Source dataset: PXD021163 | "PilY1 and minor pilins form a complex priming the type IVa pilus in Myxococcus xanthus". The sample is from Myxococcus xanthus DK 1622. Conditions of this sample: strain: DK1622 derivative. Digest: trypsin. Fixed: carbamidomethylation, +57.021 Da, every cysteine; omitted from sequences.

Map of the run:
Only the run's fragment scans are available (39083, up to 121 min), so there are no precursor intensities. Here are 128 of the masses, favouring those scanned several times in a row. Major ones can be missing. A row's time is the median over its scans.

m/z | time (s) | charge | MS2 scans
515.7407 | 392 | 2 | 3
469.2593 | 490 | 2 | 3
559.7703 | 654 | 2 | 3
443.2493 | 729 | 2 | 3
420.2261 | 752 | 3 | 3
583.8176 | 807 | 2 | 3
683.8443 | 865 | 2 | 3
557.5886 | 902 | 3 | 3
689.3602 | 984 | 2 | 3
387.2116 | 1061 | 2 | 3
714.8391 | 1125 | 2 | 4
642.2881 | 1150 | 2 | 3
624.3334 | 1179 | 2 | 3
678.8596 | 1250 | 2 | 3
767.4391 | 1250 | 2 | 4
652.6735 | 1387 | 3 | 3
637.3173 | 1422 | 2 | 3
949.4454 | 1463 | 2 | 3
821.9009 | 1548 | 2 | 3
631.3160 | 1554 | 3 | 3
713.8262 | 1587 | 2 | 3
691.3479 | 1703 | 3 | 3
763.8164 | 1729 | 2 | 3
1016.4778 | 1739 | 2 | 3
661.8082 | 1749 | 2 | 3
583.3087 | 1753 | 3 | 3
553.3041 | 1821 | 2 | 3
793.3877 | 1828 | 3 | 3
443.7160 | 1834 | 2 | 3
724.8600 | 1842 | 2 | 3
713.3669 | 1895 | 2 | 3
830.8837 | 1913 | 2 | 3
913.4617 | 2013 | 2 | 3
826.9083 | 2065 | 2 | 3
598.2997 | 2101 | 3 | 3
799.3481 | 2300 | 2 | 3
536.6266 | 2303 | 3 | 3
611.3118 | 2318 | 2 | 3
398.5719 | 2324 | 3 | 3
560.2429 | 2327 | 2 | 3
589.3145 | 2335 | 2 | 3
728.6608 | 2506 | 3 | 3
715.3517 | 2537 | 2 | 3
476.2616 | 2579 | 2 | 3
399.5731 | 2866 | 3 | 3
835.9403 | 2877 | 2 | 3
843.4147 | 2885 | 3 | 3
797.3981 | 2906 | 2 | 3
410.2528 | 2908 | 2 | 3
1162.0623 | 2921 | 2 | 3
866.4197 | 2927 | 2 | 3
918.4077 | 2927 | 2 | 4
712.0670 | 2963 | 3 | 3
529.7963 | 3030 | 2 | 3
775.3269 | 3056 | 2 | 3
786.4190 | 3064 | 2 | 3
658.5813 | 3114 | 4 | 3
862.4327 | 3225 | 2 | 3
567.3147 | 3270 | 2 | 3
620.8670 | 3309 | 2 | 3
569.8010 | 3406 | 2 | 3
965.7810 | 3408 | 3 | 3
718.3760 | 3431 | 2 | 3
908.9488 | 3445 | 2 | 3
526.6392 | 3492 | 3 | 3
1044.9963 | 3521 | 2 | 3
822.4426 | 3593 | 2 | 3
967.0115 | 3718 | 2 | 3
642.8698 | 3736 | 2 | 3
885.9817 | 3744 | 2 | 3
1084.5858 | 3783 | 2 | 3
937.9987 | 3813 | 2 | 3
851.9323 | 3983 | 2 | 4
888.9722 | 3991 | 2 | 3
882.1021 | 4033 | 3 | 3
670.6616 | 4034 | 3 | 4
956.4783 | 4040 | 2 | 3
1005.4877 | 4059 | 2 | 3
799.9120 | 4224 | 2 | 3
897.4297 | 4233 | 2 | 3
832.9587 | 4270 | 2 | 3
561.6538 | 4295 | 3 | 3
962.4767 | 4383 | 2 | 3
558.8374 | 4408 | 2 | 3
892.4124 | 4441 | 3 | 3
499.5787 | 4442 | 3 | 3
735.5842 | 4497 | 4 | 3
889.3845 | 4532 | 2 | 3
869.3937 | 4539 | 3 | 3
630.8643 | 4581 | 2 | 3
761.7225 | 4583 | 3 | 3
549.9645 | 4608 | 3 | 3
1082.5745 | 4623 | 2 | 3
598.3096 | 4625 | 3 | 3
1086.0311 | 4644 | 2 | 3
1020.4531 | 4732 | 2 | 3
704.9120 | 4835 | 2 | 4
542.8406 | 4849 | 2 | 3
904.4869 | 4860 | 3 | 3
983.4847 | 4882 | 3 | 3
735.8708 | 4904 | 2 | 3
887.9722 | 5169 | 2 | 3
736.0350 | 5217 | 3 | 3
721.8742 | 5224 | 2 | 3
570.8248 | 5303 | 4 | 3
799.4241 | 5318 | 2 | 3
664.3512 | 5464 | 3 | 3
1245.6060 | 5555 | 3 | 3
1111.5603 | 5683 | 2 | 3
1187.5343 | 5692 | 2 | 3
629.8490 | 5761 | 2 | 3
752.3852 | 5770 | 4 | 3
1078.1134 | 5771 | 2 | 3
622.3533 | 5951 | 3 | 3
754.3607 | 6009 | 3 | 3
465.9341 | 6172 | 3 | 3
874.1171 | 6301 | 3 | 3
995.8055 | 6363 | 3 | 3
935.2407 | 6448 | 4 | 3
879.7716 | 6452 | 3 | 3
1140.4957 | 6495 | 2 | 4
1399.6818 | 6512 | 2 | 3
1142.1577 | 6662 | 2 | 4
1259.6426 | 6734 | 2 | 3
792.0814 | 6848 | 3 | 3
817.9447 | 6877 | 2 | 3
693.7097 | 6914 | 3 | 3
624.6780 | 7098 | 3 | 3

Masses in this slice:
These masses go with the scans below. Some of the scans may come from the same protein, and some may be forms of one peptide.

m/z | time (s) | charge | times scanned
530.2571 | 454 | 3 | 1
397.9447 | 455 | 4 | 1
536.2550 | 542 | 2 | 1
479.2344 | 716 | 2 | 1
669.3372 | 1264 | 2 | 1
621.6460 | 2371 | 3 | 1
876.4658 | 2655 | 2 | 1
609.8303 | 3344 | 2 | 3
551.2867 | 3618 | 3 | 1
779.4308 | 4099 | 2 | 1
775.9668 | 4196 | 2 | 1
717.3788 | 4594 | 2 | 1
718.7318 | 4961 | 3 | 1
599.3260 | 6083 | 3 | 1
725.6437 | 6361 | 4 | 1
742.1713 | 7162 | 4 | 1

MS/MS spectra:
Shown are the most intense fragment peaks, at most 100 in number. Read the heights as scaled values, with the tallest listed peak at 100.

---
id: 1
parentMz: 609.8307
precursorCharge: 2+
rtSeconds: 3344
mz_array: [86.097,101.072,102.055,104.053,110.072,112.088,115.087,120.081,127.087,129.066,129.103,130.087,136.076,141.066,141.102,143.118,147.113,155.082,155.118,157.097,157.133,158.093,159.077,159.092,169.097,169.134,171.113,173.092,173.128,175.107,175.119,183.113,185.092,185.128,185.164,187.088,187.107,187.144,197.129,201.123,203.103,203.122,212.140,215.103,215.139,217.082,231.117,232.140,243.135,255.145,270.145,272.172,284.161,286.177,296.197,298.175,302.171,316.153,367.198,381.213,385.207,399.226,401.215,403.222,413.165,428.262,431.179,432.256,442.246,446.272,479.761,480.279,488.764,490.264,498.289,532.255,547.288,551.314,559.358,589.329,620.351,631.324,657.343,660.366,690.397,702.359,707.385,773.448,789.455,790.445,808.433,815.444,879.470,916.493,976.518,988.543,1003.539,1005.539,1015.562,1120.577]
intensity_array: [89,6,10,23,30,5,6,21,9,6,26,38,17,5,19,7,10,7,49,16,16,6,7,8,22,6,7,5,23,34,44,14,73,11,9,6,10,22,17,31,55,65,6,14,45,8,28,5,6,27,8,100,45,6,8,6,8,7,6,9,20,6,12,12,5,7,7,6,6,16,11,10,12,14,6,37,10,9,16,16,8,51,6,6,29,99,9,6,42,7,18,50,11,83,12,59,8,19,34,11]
First choice: TTVTLAVMEPR via the M+1 peak
Match confidence: 99%
Source protein: Thioesterase domain protein (MXAN_4394, Q1D456)
What each peak is: immonium L/I = 86.097 | immonium E = 102.055 | immonium M = 104.053 | immonium R-NH3 = 112.088 | internal-AV-CO = 143.118 | internal-LA-CO = 157.133 | y1-NH3+ = 158.093 | internal-AV = 171.113 | internal-TV-CO = 173.128 | a2+ = 175.107 | y1+ = 175.119 | internal-TV-H2O = 183.113 | b2-H2O+ = 185.092 | internal-LA = 185.128 | internal-TL-CO = 187.144 | internal-TL-H2O = 197.129 | internal-TV = 201.123 | b2+ = 203.103 | internal-VM-CO = 203.122 | internal-TL = 215.139 | internal-VM = 231.117 | y2-NH3+ = 255.145 | y2+ = 272.172 | b3-H2O+ = 284.161 | internal-TLA = 286.177 | b3+ = 302.171 | b4-H2O+ = 385.207 | y3+ = 401.215 | b4+ = 403.222 | b5-H2O+ = 498.289 | y4+ = 532.255 | y5+ = 631.324 | y6+ = 702.359 | y7+ = 815.444 | y8+ = 916.493 | y9+ = 1015.562

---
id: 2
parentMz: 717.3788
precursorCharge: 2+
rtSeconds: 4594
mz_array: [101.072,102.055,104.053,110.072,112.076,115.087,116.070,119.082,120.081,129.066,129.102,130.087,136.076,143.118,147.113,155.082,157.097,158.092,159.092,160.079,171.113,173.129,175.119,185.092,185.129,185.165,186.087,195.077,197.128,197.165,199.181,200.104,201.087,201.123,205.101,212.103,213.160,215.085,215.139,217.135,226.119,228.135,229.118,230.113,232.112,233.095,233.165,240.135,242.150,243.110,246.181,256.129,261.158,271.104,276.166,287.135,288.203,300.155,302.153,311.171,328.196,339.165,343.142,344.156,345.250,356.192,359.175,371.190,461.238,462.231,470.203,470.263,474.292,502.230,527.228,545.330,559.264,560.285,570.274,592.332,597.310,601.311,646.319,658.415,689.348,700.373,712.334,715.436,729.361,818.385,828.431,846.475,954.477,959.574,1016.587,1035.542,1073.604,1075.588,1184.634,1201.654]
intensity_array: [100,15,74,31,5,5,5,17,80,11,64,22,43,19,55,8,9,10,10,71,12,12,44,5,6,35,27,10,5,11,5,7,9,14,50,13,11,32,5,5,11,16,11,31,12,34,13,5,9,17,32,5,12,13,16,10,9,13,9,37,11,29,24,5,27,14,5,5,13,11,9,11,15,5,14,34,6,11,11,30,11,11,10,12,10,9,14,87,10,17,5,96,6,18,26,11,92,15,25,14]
First choice: MTQGGIMGLAEVVK
Match confidence: 99%
Source protein: Transcriptional regulator CarD (carD, Q1D0R2)
What each peak is: immonium Q = 101.072 | immonium E = 102.055 | immonium M = 104.053 | y1-H2O+ = 129.102 | y1-NH3+ = 130.087 | y1+ = 147.113 | a2+ = 205.101 | b2-H2O+ = 215.085 | internal-GGI = 228.135 | b2+ = 233.095 | internal-GLA = 242.150 | internal-QGG = 243.110 | y2+ = 246.181 | internal-TQG = 287.135 | internal-AEV = 300.155 | internal-GIM = 302.153 | b3-H2O+ = 343.142 | internal-TQGG = 344.156 | y3+ = 345.250 | internal-QGGI = 356.192 | internal-GGIM = 359.175 | internal-GLAE = 371.190 | y4+ = 474.292 | y5+ = 545.330 | b6-H2O+ = 570.274 | y12-H2O++ = 592.332 | y6+ = 658.415 | y7+ = 715.436 | y8+ = 846.475 | y10+ = 1016.587 | y11+ = 1073.604 | y12-NH3+ = 1184.634 | y12+ = 1201.654

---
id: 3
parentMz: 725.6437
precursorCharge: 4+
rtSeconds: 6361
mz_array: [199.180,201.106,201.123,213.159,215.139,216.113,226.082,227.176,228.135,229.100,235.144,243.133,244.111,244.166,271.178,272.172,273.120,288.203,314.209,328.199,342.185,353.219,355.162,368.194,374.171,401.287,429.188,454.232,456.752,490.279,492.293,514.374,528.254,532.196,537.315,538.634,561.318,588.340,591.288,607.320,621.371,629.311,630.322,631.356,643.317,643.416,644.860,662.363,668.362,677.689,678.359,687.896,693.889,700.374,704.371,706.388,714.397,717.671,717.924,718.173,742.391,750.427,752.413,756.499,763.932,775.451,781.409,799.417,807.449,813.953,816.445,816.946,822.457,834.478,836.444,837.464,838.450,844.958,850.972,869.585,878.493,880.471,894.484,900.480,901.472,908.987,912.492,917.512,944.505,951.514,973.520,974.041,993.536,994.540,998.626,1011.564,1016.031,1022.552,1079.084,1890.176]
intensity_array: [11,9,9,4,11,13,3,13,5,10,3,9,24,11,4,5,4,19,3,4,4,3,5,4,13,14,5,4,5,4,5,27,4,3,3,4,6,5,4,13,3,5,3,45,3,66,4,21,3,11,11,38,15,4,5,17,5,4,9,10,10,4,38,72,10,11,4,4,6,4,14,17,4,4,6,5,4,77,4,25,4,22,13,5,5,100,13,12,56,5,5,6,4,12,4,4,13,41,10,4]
First choice: no peptide assigned
Part of the spectrum fits: LAAHVDVKPEQVVLGSGSNELIELLIR [z=4] - y2+ = 288.203 | y3+ = 401.287 | b5+ = 492.293 | y4+ = 514.374 | b6+ = 607.320 | y5+ = 643.416 | b7+ = 706.388 | y6+ = 756.499 | b8+ = 834.478 | y7+ = 869.585 | y8+ = 998.626

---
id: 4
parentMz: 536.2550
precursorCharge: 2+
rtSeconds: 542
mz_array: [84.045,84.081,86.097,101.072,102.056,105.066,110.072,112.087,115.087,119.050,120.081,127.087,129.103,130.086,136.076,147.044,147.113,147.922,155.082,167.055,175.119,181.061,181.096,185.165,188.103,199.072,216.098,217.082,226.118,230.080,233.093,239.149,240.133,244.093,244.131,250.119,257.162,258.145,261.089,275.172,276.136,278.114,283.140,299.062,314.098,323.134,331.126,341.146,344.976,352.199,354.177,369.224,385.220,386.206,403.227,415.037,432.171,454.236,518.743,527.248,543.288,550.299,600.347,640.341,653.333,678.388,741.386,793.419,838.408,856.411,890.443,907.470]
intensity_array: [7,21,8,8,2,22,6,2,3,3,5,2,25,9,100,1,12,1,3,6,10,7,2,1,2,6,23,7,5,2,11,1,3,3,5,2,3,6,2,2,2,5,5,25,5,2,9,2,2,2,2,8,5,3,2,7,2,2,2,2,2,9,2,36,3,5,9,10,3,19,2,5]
First choice: SQDTPSSPPR
Match confidence: 99%
Source protein: Uncharacterized protein (MXAN_4968, Q1D2J9)
What each peak is: immonium Q-NH3 = 84.045 | immonium Q = 101.072 | immonium R-NH3 = 112.087 | y1+ = 175.119 | a2+ = 188.103 | b2-NH3+ = 199.072 | b2+ = 216.098 | b3-NH3+ = 314.098 | b3+ = 331.126 | y3-NH3+ = 352.199 | y3+ = 369.224 | b4+ = 432.171 | parent-H2O++ = 527.248 | y5+ = 543.288 | y6+ = 640.341 | y7+ = 741.386 | y8-H2O+ = 838.408 | y8+ = 856.411
Probably co-isolated: YNDKFQQK [z=2] - y1+ = 147.113 | y2+ = 275.172 | b2+ = 278.114 | y3+ = 403.227 | y4+ = 550.299 | y5+ = 678.388 | y6+ = 793.419

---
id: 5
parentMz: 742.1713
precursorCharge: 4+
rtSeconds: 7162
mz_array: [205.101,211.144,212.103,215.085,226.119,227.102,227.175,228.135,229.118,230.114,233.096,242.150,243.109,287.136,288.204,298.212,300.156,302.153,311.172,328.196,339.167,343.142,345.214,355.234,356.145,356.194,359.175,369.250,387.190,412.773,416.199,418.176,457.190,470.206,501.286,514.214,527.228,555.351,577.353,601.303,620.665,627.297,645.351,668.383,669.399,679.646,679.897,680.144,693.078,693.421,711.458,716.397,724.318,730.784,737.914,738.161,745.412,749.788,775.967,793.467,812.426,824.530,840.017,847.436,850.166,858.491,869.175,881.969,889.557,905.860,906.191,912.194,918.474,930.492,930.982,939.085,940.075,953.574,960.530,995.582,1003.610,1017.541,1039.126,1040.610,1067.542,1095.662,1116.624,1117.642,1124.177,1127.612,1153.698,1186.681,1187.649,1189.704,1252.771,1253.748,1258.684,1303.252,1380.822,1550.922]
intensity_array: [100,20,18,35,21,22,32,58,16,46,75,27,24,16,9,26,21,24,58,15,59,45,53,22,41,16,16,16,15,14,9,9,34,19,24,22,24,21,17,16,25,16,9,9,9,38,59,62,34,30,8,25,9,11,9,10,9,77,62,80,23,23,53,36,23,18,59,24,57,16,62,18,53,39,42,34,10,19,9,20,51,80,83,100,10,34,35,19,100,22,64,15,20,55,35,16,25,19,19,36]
First choice: MTQGGIMGLAEVVKGLQVLSELRPLPTK
Match confidence: 99%
Source protein: Transcriptional regulator CarD (carD, Q1D0R2)
What each peak is: a2+ = 205.101 | internal-PL = 211.144 | internal-TQ-H2O = 212.103 | b2-H2O+ = 215.085 | internal-QV = 228.135 | internal-EV = 229.118 | internal-TQ = 230.114 | b2+ = 233.096 | internal-LQ = 242.150 | internal-QGG = 243.109 | internal-TQG = 287.136 | internal-AEV = 300.156 | internal-GIM = 302.153 | b3-H2O+ = 343.142 | y3+ = 345.214 | internal-QGGI = 356.194 | internal-GGIM = 359.175 | y7++ = 412.773 | b4+ = 418.176 | b5-H2O+ = 457.190 | y5+ = 555.351 | y10++ = 577.353 | y18+++ = 669.399 | y19+++ = 693.078 | y6+ = 711.458 | y20+++ = 730.784 | parent-NH3++++ = 737.914 | parent-NH3++++ iso1 = 738.161 | y21+++ = 749.788 | y14++ = 775.967 | y22+++ = 793.467 | y7+ = 824.530 | y15++ = 840.017 | y24+++ = 850.166 | y25+++ = 869.175 | y16++ = 889.557 | y17++ = 939.085 | y8+ = 953.574 | y18++ = 1003.610 | y19++ = 1039.126 | y9+ = 1040.610 | y20++ = 1095.662 | y21++ = 1124.177 | y10+ = 1153.698 | y22++ = 1189.704 | y11+ = 1252.771 | y25++ = 1303.252 | y12+ = 1380.822 | y14+ = 1550.922

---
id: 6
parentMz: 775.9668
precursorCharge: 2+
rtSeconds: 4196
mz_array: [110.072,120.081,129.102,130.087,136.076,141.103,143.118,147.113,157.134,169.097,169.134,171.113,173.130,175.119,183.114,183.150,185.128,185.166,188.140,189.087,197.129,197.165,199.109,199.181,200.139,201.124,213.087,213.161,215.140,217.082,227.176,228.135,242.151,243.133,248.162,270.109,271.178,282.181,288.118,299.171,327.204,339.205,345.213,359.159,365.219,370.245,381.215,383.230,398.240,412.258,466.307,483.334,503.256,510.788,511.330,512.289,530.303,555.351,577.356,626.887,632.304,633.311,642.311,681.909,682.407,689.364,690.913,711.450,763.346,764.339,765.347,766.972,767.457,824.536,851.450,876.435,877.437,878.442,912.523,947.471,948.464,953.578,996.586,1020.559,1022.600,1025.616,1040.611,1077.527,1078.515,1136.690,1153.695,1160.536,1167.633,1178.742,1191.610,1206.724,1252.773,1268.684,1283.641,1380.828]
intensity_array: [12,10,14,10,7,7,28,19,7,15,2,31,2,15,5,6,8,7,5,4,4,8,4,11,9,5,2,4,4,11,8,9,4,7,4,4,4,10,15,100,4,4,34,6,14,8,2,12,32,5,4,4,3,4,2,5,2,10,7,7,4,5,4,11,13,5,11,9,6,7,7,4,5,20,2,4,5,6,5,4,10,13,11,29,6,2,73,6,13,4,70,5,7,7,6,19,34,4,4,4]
Compared with scan 5, this peptide measures about 1414.74 Da lighter. Shared peaks include that scan's y6+, y7+, y8+, y9+, y10+, y10++, y11+ and y12+.
First choice: GLQVLSELRPLPTK
Match confidence: 99%
Source protein: Transcriptional regulator CarD (carD, Q1D0R2)
What each peak is: y1-H2O+ = 129.102 | y1-NH3+ = 130.087 | a2+ = 143.118 | y1+ = 147.113 | b2+ = 171.113 | internal-LS-CO = 173.130 | internal-LS-H2O = 183.114 | internal-VL-CO = 185.166 | internal-PT = 199.109 | internal-QV-CO = 200.139 | internal-LS = 201.124 | internal-VL = 213.161 | internal-EL-CO = 215.140 | internal-QV = 228.135 | internal-LQ = 242.151 | internal-EL = 243.133 | y2+ = 248.162 | a3+ = 271.178 | b3+ = 299.171 | y3-H2O+ = 327.204 | y3+ = 345.213 | a4+ = 370.245 | b4-NH3+ = 381.215 | b4+ = 398.240 | b5+ = 511.330 | y5+ = 555.351 | y10++ = 577.356 | y11++ = 626.887 | y12-H2O++ = 681.909 | y12-NH3++ = 682.407 | y12++ = 690.913 | y6+ = 711.450 | parent-NH3++ = 767.457 | y7+ = 824.536 | y8+ = 953.578 | b9+ = 996.586 | y9-H2O+ = 1022.600 | y9+ = 1040.611 | y10+ = 1153.695 | b11+ = 1206.724 | y11+ = 1252.773 | y12+ = 1380.828
Probably co-isolated: SEAALEALMEAQER [z=2] - y1+ = 175.119 | b2+ = 217.082 | b3+ = 288.118 | b4+ = 359.159 | y4+ = 503.256 | y5+ = 632.304 | y6+ = 763.346

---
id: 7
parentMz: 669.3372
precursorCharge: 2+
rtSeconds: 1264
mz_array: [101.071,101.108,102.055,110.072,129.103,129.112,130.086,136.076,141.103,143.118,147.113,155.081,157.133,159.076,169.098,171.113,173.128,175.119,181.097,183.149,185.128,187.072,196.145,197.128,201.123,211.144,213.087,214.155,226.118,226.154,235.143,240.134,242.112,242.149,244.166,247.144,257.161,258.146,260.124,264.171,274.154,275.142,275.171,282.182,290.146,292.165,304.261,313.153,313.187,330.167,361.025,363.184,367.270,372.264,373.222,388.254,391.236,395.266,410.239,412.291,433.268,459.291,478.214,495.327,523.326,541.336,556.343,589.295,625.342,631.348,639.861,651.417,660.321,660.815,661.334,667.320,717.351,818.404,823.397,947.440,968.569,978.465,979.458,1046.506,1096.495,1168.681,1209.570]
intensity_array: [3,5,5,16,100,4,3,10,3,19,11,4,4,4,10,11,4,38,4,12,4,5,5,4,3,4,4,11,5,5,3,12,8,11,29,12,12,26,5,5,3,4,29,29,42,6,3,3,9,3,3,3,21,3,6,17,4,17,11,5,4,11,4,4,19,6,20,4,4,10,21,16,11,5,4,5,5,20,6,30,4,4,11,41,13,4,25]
First choice: KYVETQLADDR
Match confidence: 99%
Source protein: Uncharacterized protein (MXAN_4968, Q1D2J9)
What each peak is: immonium Q = 101.071 | a1+ = 101.108 | immonium E = 102.055 | immonium R = 129.112 | immonium Y = 136.076 | y1+ = 175.119 | a2+ = 264.171 | b2-H2O+ = 274.154 | b2-NH3+ = 275.142 | y2+ = 290.146 | b2+ = 292.165 | internal-QLA = 313.187 | internal-VET = 330.167 | b3-H2O+ = 373.222 | b3+ = 391.236 | y5+ = 589.295 | parent-NH3++ = 660.815 | y6+ = 717.351 | y7+ = 818.404 | y8+ = 947.440 | y9+ = 1046.506 | y10+ = 1209.570

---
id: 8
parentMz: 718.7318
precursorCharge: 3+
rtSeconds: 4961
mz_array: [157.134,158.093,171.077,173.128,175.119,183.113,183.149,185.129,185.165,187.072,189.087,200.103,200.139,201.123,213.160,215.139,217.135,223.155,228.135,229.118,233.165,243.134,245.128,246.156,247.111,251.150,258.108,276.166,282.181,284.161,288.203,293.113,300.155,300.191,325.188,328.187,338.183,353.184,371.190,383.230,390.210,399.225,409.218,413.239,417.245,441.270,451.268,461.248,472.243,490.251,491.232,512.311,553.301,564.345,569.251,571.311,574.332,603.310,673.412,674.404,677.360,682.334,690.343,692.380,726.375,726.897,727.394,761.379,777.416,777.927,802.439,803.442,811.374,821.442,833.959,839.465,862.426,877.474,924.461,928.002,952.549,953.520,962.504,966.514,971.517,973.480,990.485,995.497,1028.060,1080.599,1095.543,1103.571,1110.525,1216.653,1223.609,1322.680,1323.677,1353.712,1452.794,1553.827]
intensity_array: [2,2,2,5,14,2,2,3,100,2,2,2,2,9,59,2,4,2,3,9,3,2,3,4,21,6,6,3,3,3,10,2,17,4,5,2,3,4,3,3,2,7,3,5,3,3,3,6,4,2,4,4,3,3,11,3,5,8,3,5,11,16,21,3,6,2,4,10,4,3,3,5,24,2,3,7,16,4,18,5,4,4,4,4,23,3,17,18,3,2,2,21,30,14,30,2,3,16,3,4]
First choice: VLSTSITVHLLQTASGEELR
Match confidence: 99%
Source protein: Thioesterase domain protein (MXAN_4394, Q1D456)
What each peak is: y1-NH3+ = 158.093 | internal-ST-H2O = 171.077 | internal-LS-CO = 173.128 | y1+ = 175.119 | internal-LS-H2O = 183.113 | a2+ = 185.165 | internal-GE = 187.072 | internal-ST = 189.087 | internal-LS = 201.123 | b2+ = 213.160 | internal-IT = 215.139 | internal-HL-CO = 223.155 | internal-EL = 243.134 | internal-HL = 251.150 | b3-H2O+ = 282.181 | y2+ = 288.203 | b3+ = 300.191 | internal-TVH = 338.183 | b4-H2O+ = 383.230 | y3+ = 417.245 | internal-ITVH = 451.268 | y5+ = 603.310 | y12++ = 677.360 | y6+ = 690.343 | y13++ = 726.897 | y13++ iso1 = 727.394 | y7+ = 761.379 | y14++ = 777.416 | y15++ = 833.959 | y8+ = 862.426 | y16++ = 877.474 | y17++ = 928.002 | y18-H2O++ = 962.504 | y18++ = 971.517 | y9+ = 990.485 | y19++ = 1028.060 | y10+ = 1103.571 | y11+ = 1216.653 | y12+ = 1353.712 | y13+ = 1452.794 | y14+ = 1553.827

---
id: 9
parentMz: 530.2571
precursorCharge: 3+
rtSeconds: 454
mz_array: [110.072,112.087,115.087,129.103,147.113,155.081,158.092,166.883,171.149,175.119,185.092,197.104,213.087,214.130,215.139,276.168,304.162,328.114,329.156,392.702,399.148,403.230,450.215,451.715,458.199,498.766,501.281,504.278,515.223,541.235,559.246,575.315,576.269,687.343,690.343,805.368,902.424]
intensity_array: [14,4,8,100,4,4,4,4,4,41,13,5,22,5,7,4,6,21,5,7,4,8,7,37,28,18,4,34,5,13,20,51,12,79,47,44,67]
First choice: GRDETKPDDATVER
Match confidence: 99%
Source protein: Uncharacterized protein (MXAN_2205, Q1DA96)
What each peak is: immonium R-NH3 = 112.087 | y1-NH3+ = 158.092 | y1+ = 175.119 | internal-PD-CO = 185.092 | b2-NH3+ = 197.104 | internal-PD = 213.087 | b2+ = 214.130 | y2+ = 304.162 | internal-PDD = 328.114 | b3+ = 329.156 | b7++ = 392.702 | internal-PDDA = 399.148 | y3+ = 403.230 | b8++ = 450.215 | y8++ = 451.715 | b4+ = 458.199 | y4+ = 504.278 | b5-H2O+ = 541.235 | b5+ = 559.246 | y5+ = 575.315 | b6+ = 687.343 | y6+ = 690.343 | y7+ = 805.368 | y8+ = 902.424

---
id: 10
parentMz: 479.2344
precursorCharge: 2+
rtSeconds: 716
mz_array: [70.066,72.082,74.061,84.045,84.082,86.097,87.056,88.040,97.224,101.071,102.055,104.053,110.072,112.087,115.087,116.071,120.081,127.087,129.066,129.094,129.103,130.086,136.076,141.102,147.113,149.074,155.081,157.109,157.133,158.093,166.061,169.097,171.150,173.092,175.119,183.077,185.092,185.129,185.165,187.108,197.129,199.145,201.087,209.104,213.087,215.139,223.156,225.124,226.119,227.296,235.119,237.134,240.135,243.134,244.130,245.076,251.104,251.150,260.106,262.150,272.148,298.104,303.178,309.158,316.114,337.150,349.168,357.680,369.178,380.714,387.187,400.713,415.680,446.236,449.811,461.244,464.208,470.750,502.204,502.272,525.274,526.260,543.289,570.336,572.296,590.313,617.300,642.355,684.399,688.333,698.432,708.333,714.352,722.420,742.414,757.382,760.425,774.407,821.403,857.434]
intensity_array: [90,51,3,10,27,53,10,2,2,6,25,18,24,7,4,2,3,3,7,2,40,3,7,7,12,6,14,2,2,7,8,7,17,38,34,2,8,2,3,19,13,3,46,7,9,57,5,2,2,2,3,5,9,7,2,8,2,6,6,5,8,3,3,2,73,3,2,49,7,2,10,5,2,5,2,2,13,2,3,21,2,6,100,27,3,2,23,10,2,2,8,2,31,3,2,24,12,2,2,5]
First choice: AEDVPAAER
Match confidence: 99%
Source protein: Uncharacterized protein (MXAN_4968, Q1D2J9)
What each peak is: immonium P = 70.066 | immonium V = 72.082 | immonium E-H2O = 84.045 | immonium D = 88.040 | immonium E = 102.055 | immonium R-NH3 = 112.087 | y1-H2O+ = 157.109 | y1-NH3+ = 158.093 | a2+ = 173.092 | y1+ = 175.119 | b2-H2O+ = 183.077 | b2+ = 201.087 | internal-PAA = 240.135 | y5++ = 272.148 | b3-H2O+ = 298.104 | b3+ = 316.114 | internal-PAAE = 369.178 | y4+ = 446.236 | y5-H2O+ = 525.274 | y5-NH3+ = 526.260 | y5+ = 543.289 | y6+ = 642.355 | y7+ = 757.382

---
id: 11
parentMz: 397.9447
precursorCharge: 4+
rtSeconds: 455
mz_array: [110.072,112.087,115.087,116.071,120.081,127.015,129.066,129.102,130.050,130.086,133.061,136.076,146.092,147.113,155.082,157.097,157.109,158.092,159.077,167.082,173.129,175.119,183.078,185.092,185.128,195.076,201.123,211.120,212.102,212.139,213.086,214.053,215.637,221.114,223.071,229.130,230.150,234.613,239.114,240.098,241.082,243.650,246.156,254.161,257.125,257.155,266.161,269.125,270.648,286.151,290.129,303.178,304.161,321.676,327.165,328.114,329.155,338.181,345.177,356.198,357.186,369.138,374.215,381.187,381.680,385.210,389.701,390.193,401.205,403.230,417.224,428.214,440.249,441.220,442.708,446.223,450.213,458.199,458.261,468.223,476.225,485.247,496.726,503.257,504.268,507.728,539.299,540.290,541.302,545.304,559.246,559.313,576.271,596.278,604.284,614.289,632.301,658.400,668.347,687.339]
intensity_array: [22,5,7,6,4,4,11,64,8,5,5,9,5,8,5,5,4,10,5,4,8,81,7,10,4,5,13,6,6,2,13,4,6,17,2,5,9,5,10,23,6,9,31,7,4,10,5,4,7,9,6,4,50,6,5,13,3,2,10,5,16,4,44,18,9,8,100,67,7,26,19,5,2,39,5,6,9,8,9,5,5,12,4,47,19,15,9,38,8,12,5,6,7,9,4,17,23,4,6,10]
Same neutral mass as scan 9, at another charge and at about the same time. The peaks in common include scan 9's b3+, b4+, b5+, b6+, b8++, y1+, y2+ and y3+.
First choice: GRDETKPDDATVER
Match confidence: 99%
Source protein: Uncharacterized protein (MXAN_2205, Q1DA96)
What each peak is: immonium R-NH3 = 112.087 | y1-H2O+ = 157.109 | y1-NH3+ = 158.092 | y1+ = 175.119 | y2-H2O+ = 286.151 | y2+ = 304.161 | b3+ = 329.155 | y3+ = 403.230 | y8-H2O++ = 442.708 | b8++ = 450.213 | b4+ = 458.199 | b9++ = 507.728 | b5+ = 559.246 | b6+ = 687.339
Probably co-isolated: TKDLTEEQAR [z=3] - b2+ = 230.150 | y2+ = 246.156 | b3+ = 345.177 | y3+ = 374.215 | b4+ = 458.261 | y4+ = 503.257 | y5+ = 632.301

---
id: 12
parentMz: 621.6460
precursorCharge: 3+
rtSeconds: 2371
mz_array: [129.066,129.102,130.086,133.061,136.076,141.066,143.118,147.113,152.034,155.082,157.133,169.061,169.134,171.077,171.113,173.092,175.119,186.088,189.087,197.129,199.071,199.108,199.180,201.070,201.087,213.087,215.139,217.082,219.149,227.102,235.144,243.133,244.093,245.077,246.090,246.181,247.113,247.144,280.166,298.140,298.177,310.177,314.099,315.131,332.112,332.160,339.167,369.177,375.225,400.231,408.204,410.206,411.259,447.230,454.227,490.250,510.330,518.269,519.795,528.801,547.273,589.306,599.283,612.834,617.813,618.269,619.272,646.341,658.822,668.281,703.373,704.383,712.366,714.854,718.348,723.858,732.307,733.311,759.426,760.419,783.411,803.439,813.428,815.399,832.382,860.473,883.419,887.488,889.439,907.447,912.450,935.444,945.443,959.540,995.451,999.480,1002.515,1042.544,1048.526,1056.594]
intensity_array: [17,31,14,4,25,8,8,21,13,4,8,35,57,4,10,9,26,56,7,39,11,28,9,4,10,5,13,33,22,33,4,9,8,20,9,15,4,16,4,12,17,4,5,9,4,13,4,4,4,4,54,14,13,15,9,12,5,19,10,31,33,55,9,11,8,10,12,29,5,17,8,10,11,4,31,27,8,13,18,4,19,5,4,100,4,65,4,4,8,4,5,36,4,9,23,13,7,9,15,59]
First choice: MNPTHSPGLIPEAAANSR
Match confidence: 99%
Source protein: Uncharacterized protein (MXAN_5987, Q1CZQ1)
What each peak is: y1+ = 175.119 | b2+ = 246.090 | internal-PEA = 298.140 | internal-PEAA = 369.177 | y8++ = 408.204 | y4+ = 447.230 | y5+ = 518.269 | y6+ = 589.306 | b6+ = 668.281 | y7+ = 718.348 | y8+ = 815.399 | a9+ = 907.447 | b9+ = 935.444 | b10+ = 1048.526

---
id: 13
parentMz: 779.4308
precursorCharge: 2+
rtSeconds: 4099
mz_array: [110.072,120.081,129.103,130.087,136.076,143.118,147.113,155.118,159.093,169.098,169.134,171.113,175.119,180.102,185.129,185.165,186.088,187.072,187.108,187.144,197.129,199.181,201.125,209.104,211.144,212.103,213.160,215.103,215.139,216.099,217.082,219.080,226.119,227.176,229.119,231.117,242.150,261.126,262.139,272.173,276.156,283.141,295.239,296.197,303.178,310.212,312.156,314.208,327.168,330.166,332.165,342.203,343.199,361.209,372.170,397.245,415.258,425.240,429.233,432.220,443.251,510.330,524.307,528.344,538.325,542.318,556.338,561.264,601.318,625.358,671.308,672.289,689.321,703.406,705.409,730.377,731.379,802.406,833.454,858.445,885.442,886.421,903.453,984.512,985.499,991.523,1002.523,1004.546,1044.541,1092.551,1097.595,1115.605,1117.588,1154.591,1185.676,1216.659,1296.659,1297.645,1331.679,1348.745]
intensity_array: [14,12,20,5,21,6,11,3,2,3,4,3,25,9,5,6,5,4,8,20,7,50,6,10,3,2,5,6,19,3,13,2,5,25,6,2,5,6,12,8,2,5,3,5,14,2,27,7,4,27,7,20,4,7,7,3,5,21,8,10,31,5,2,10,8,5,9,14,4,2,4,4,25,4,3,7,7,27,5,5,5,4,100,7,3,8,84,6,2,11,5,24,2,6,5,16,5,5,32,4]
First choice: LLDTLVTLQEEQR
Match confidence: 99%
Source protein: Uncharacterized protein (MXAN_4968, Q1D2J9)
What each peak is: y1+ = 175.119 | internal-LV-CO = 185.165 | internal-TL-CO = 187.144 | internal-TL-H2O = 197.129 | a2+ = 199.181 | internal-VT = 201.125 | internal-LV = 213.160 | internal-TL = 215.139 | internal-DT = 217.082 | b2+ = 227.176 | internal-LD = 229.119 | internal-LQ = 242.150 | y2+ = 303.178 | internal-LDT-H2O = 312.156 | a3+ = 314.208 | internal-LDT = 330.166 | b3+ = 342.203 | internal-TLQ = 343.199 | a4+ = 415.258 | b4-H2O+ = 425.240 | internal-DTLV = 429.233 | y3+ = 432.220 | b4+ = 443.251 | a5+ = 528.344 | b5-H2O+ = 538.325 | b5+ = 556.338 | y4+ = 561.264 | y5-H2O+ = 671.308 | y5+ = 689.321 | y6+ = 802.406 | y7-H2O+ = 885.442 | y7-NH3+ = 886.421 | y7+ = 903.453 | y8-H2O+ = 984.512 | y8-NH3+ = 985.499 | y8+ = 1002.523 | y9-H2O+ = 1097.595 | y9+ = 1115.605 | y10+ = 1216.659 | y11+ = 1331.679

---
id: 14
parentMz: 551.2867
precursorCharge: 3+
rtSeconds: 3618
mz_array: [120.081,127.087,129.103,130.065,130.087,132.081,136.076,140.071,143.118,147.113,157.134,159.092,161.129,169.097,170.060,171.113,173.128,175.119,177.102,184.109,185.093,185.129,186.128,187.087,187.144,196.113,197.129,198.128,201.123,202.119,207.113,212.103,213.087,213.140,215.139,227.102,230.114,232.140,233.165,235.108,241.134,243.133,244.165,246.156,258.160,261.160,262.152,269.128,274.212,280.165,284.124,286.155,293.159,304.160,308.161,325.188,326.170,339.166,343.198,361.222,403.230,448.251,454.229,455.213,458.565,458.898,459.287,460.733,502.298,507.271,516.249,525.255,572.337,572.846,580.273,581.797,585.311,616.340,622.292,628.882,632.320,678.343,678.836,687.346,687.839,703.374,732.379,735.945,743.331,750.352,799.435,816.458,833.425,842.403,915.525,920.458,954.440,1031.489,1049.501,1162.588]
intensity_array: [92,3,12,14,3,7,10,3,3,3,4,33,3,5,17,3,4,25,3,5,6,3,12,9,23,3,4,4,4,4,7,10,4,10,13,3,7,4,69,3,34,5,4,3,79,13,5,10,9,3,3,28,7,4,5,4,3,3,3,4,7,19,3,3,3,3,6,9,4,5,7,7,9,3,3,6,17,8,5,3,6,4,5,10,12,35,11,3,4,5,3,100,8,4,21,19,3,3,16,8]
First choice: FIQTLESTFHSVSR
Match confidence: 99%
Source protein: Uncharacterized protein (MXAN_4968, Q1D2J9)
What each peak is: immonium F = 120.081 | y1+ = 175.119 | a2+ = 233.165 | b2+ = 261.160 | y2+ = 262.152 | y5++ = 293.159 | internal-IQT-H2O = 325.188 | internal-IQT = 343.198 | y3+ = 361.222 | y4+ = 448.251 | y8++ = 460.733 | y9-H2O++ = 516.249 | y9++ = 525.255 | y10++ = 581.797 | y5+ = 585.311 | y11++ = 632.320 | b12-NH3++ = 687.346 | y12-NH3++ = 687.839 | y7+ = 833.425 | y9-H2O+ = 1031.489 | y9+ = 1049.501 | y10+ = 1162.588
Probably co-isolated: WVLSNVVER [z=2] - b2+ = 286.155 | y2+ = 304.160 | y3+ = 403.230 | y4+ = 502.298 | y5+ = 616.340 | y6+ = 703.374 | y7+ = 816.458 | y8+ = 915.525

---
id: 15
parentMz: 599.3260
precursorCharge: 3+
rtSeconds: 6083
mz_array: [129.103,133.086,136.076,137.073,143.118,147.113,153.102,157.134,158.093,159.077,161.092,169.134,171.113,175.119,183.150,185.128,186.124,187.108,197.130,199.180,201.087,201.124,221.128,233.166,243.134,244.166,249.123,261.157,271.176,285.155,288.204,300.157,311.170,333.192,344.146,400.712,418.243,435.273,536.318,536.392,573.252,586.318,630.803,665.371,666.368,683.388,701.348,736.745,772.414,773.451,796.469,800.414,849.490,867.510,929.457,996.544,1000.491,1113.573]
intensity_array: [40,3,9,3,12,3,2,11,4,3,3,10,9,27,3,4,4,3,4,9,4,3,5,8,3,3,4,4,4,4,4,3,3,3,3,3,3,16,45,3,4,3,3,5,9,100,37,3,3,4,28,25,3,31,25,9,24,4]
First choice: KVASAEDVEAIFTFLR
Match confidence: 99%
Source protein: Transcriptional regulator CarD (carD, Q1D0R2)
What each peak is: internal-VA-CO = 143.118 | internal-AI-CO = 157.134 | y1-NH3+ = 158.093 | internal-AS = 159.077 | internal-VA = 171.113 | y1+ = 175.119 | internal-AI = 185.128 | internal-AE = 201.087 | internal-FT-CO = 221.128 | internal-IF-CO = 233.166 | internal-FT = 249.123 | internal-IF = 261.157 | y2-NH3+ = 271.176 | y2+ = 288.204 | internal-VEA = 300.157 | y5-H2O++ = 333.192 | internal-EDV = 344.146 | b8++ = 400.712 | y3-NH3+ = 418.243 | y3+ = 435.273 | y4+ = 536.318 | b6+ = 586.318 | y5-H2O+ = 665.371 | y5-NH3+ = 666.368 | y5+ = 683.388 | b7+ = 701.348 | a8+ = 772.414 | y6+ = 796.469 | b8+ = 800.414 | y7-H2O+ = 849.490 | y7+ = 867.510 | b9+ = 929.457 | y8+ = 996.544 | b10+ = 1000.491 | b11+ = 1113.573

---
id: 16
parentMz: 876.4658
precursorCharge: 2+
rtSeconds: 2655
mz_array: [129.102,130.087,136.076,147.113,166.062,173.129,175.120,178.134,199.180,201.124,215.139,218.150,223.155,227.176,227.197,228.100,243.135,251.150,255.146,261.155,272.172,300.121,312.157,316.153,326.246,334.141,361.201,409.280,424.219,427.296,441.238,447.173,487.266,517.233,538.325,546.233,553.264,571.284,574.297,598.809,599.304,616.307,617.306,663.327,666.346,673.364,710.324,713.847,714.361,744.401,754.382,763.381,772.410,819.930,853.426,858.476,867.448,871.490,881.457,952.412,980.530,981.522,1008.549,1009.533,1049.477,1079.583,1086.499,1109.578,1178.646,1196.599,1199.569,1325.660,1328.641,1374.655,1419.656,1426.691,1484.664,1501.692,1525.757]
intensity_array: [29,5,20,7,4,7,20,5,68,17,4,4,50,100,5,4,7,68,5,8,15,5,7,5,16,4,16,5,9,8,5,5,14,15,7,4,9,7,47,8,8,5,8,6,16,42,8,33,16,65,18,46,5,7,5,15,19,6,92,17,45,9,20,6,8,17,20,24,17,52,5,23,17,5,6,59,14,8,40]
First choice: LIVTESEVHAVSGGTPR
Match confidence: 99%
Source protein: Thioesterase domain protein (MXAN_4394, Q1D456)
What each peak is: internal-VT-CO = 173.129 | y1+ = 175.120 | a2+ = 199.180 | internal-VT = 201.124 | b2+ = 227.176 | y2-NH3+ = 255.146 | y2+ = 272.172 | internal-SEV = 316.153 | b3+ = 326.246 | b4-H2O+ = 409.280 | b4+ = 427.296 | y9++ = 441.238 | internal-TESE = 447.173 | y5+ = 487.266 | b5-H2O+ = 538.325 | y6+ = 574.297 | y12++ = 598.809 | y13++ = 663.327 | y7+ = 673.364 | y14++ = 713.847 | y8+ = 744.401 | y15-H2O++ = 754.382 | y15++ = 763.381 | b7+ = 772.410 | y16++ = 819.930 | parent-H2O++ = 867.448 | b8+ = 871.490 | y9+ = 881.457 | y10+ = 980.530 | b9+ = 1008.549 | b10+ = 1079.583 | y11+ = 1109.578 | b11+ = 1178.646 | y12+ = 1196.599 | y13+ = 1325.660 | y14+ = 1426.691 | y15+ = 1525.757
Probably co-isolated: HLQEGTSAFDIEYNK [z=2] - y1+ = 147.113 | b2+ = 251.150 | y2+ = 261.155 | y3+ = 424.219 | y4+ = 553.264 | y5+ = 666.346 | b11+ = 1199.569 | y13+ = 1501.692

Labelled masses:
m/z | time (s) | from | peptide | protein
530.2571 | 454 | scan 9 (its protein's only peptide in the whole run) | GRDETKPDDATVER | Uncharacterized protein (Q1DA96) (rests on one peptide)
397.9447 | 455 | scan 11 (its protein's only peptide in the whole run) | GRDETKPDDATVER | Uncharacterized protein (Q1DA96) (rests on one peptide)
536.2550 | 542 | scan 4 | SQDTPSSPPR | Uncharacterized protein (Q1D2J9)
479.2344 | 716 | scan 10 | AEDVPAAER | Uncharacterized protein (Q1D2J9)
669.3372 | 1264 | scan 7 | KYVETQLADDR | Uncharacterized protein (Q1D2J9)
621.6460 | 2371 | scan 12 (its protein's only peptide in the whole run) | MNPTHSPGLIPEAAANSR | Uncharacterized protein (Q1CZQ1) (rests on one peptide)
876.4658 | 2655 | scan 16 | LIVTESEVHAVSGGTPR | Thioesterase domain protein (Q1D456)
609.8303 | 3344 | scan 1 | TTVTLAVMEPR via the M+1 peak | Thioesterase domain protein (Q1D456)
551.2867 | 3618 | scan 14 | FIQTLESTFHSVSR | Uncharacterized protein (Q1D2J9)
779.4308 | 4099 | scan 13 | LLDTLVTLQEEQR | Uncharacterized protein (Q1D2J9)
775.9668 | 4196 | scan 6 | GLQVLSELRPLPTK | carD
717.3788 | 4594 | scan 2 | MTQGGIMGLAEVVK | carD
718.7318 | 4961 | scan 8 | VLSTSITVHLLQTASGEELR | Thioesterase domain protein (Q1D456)
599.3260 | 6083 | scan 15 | KVASAEDVEAIFTFLR | carD
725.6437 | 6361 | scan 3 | unlabelled | -
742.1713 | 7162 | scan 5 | MTQGGIMGLAEVVKGLQVLSELRPLPTK | carD

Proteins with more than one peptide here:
- Scans 1, 8 and 16: 3 peptides of Thioesterase domain protein (MXAN_4394, Q1D456). These scans cover residues 81-100, 112-128 and 133-143 of its 143 residues.
- Scans 2, 5, 6 and 15: 4 peptides of Transcriptional regulator CarD (carD, Q1D0R2). These scans cover residues 67-82 and 103-130 of its 316 residues.
- Scans 4, 7, 10, 13 and 14: 5 peptides of Uncharacterized protein (MXAN_4968, Q1D2J9). These scans cover residues 2-11, 117-127, 211-223, 385-393 and 451-464 of its 491 residues.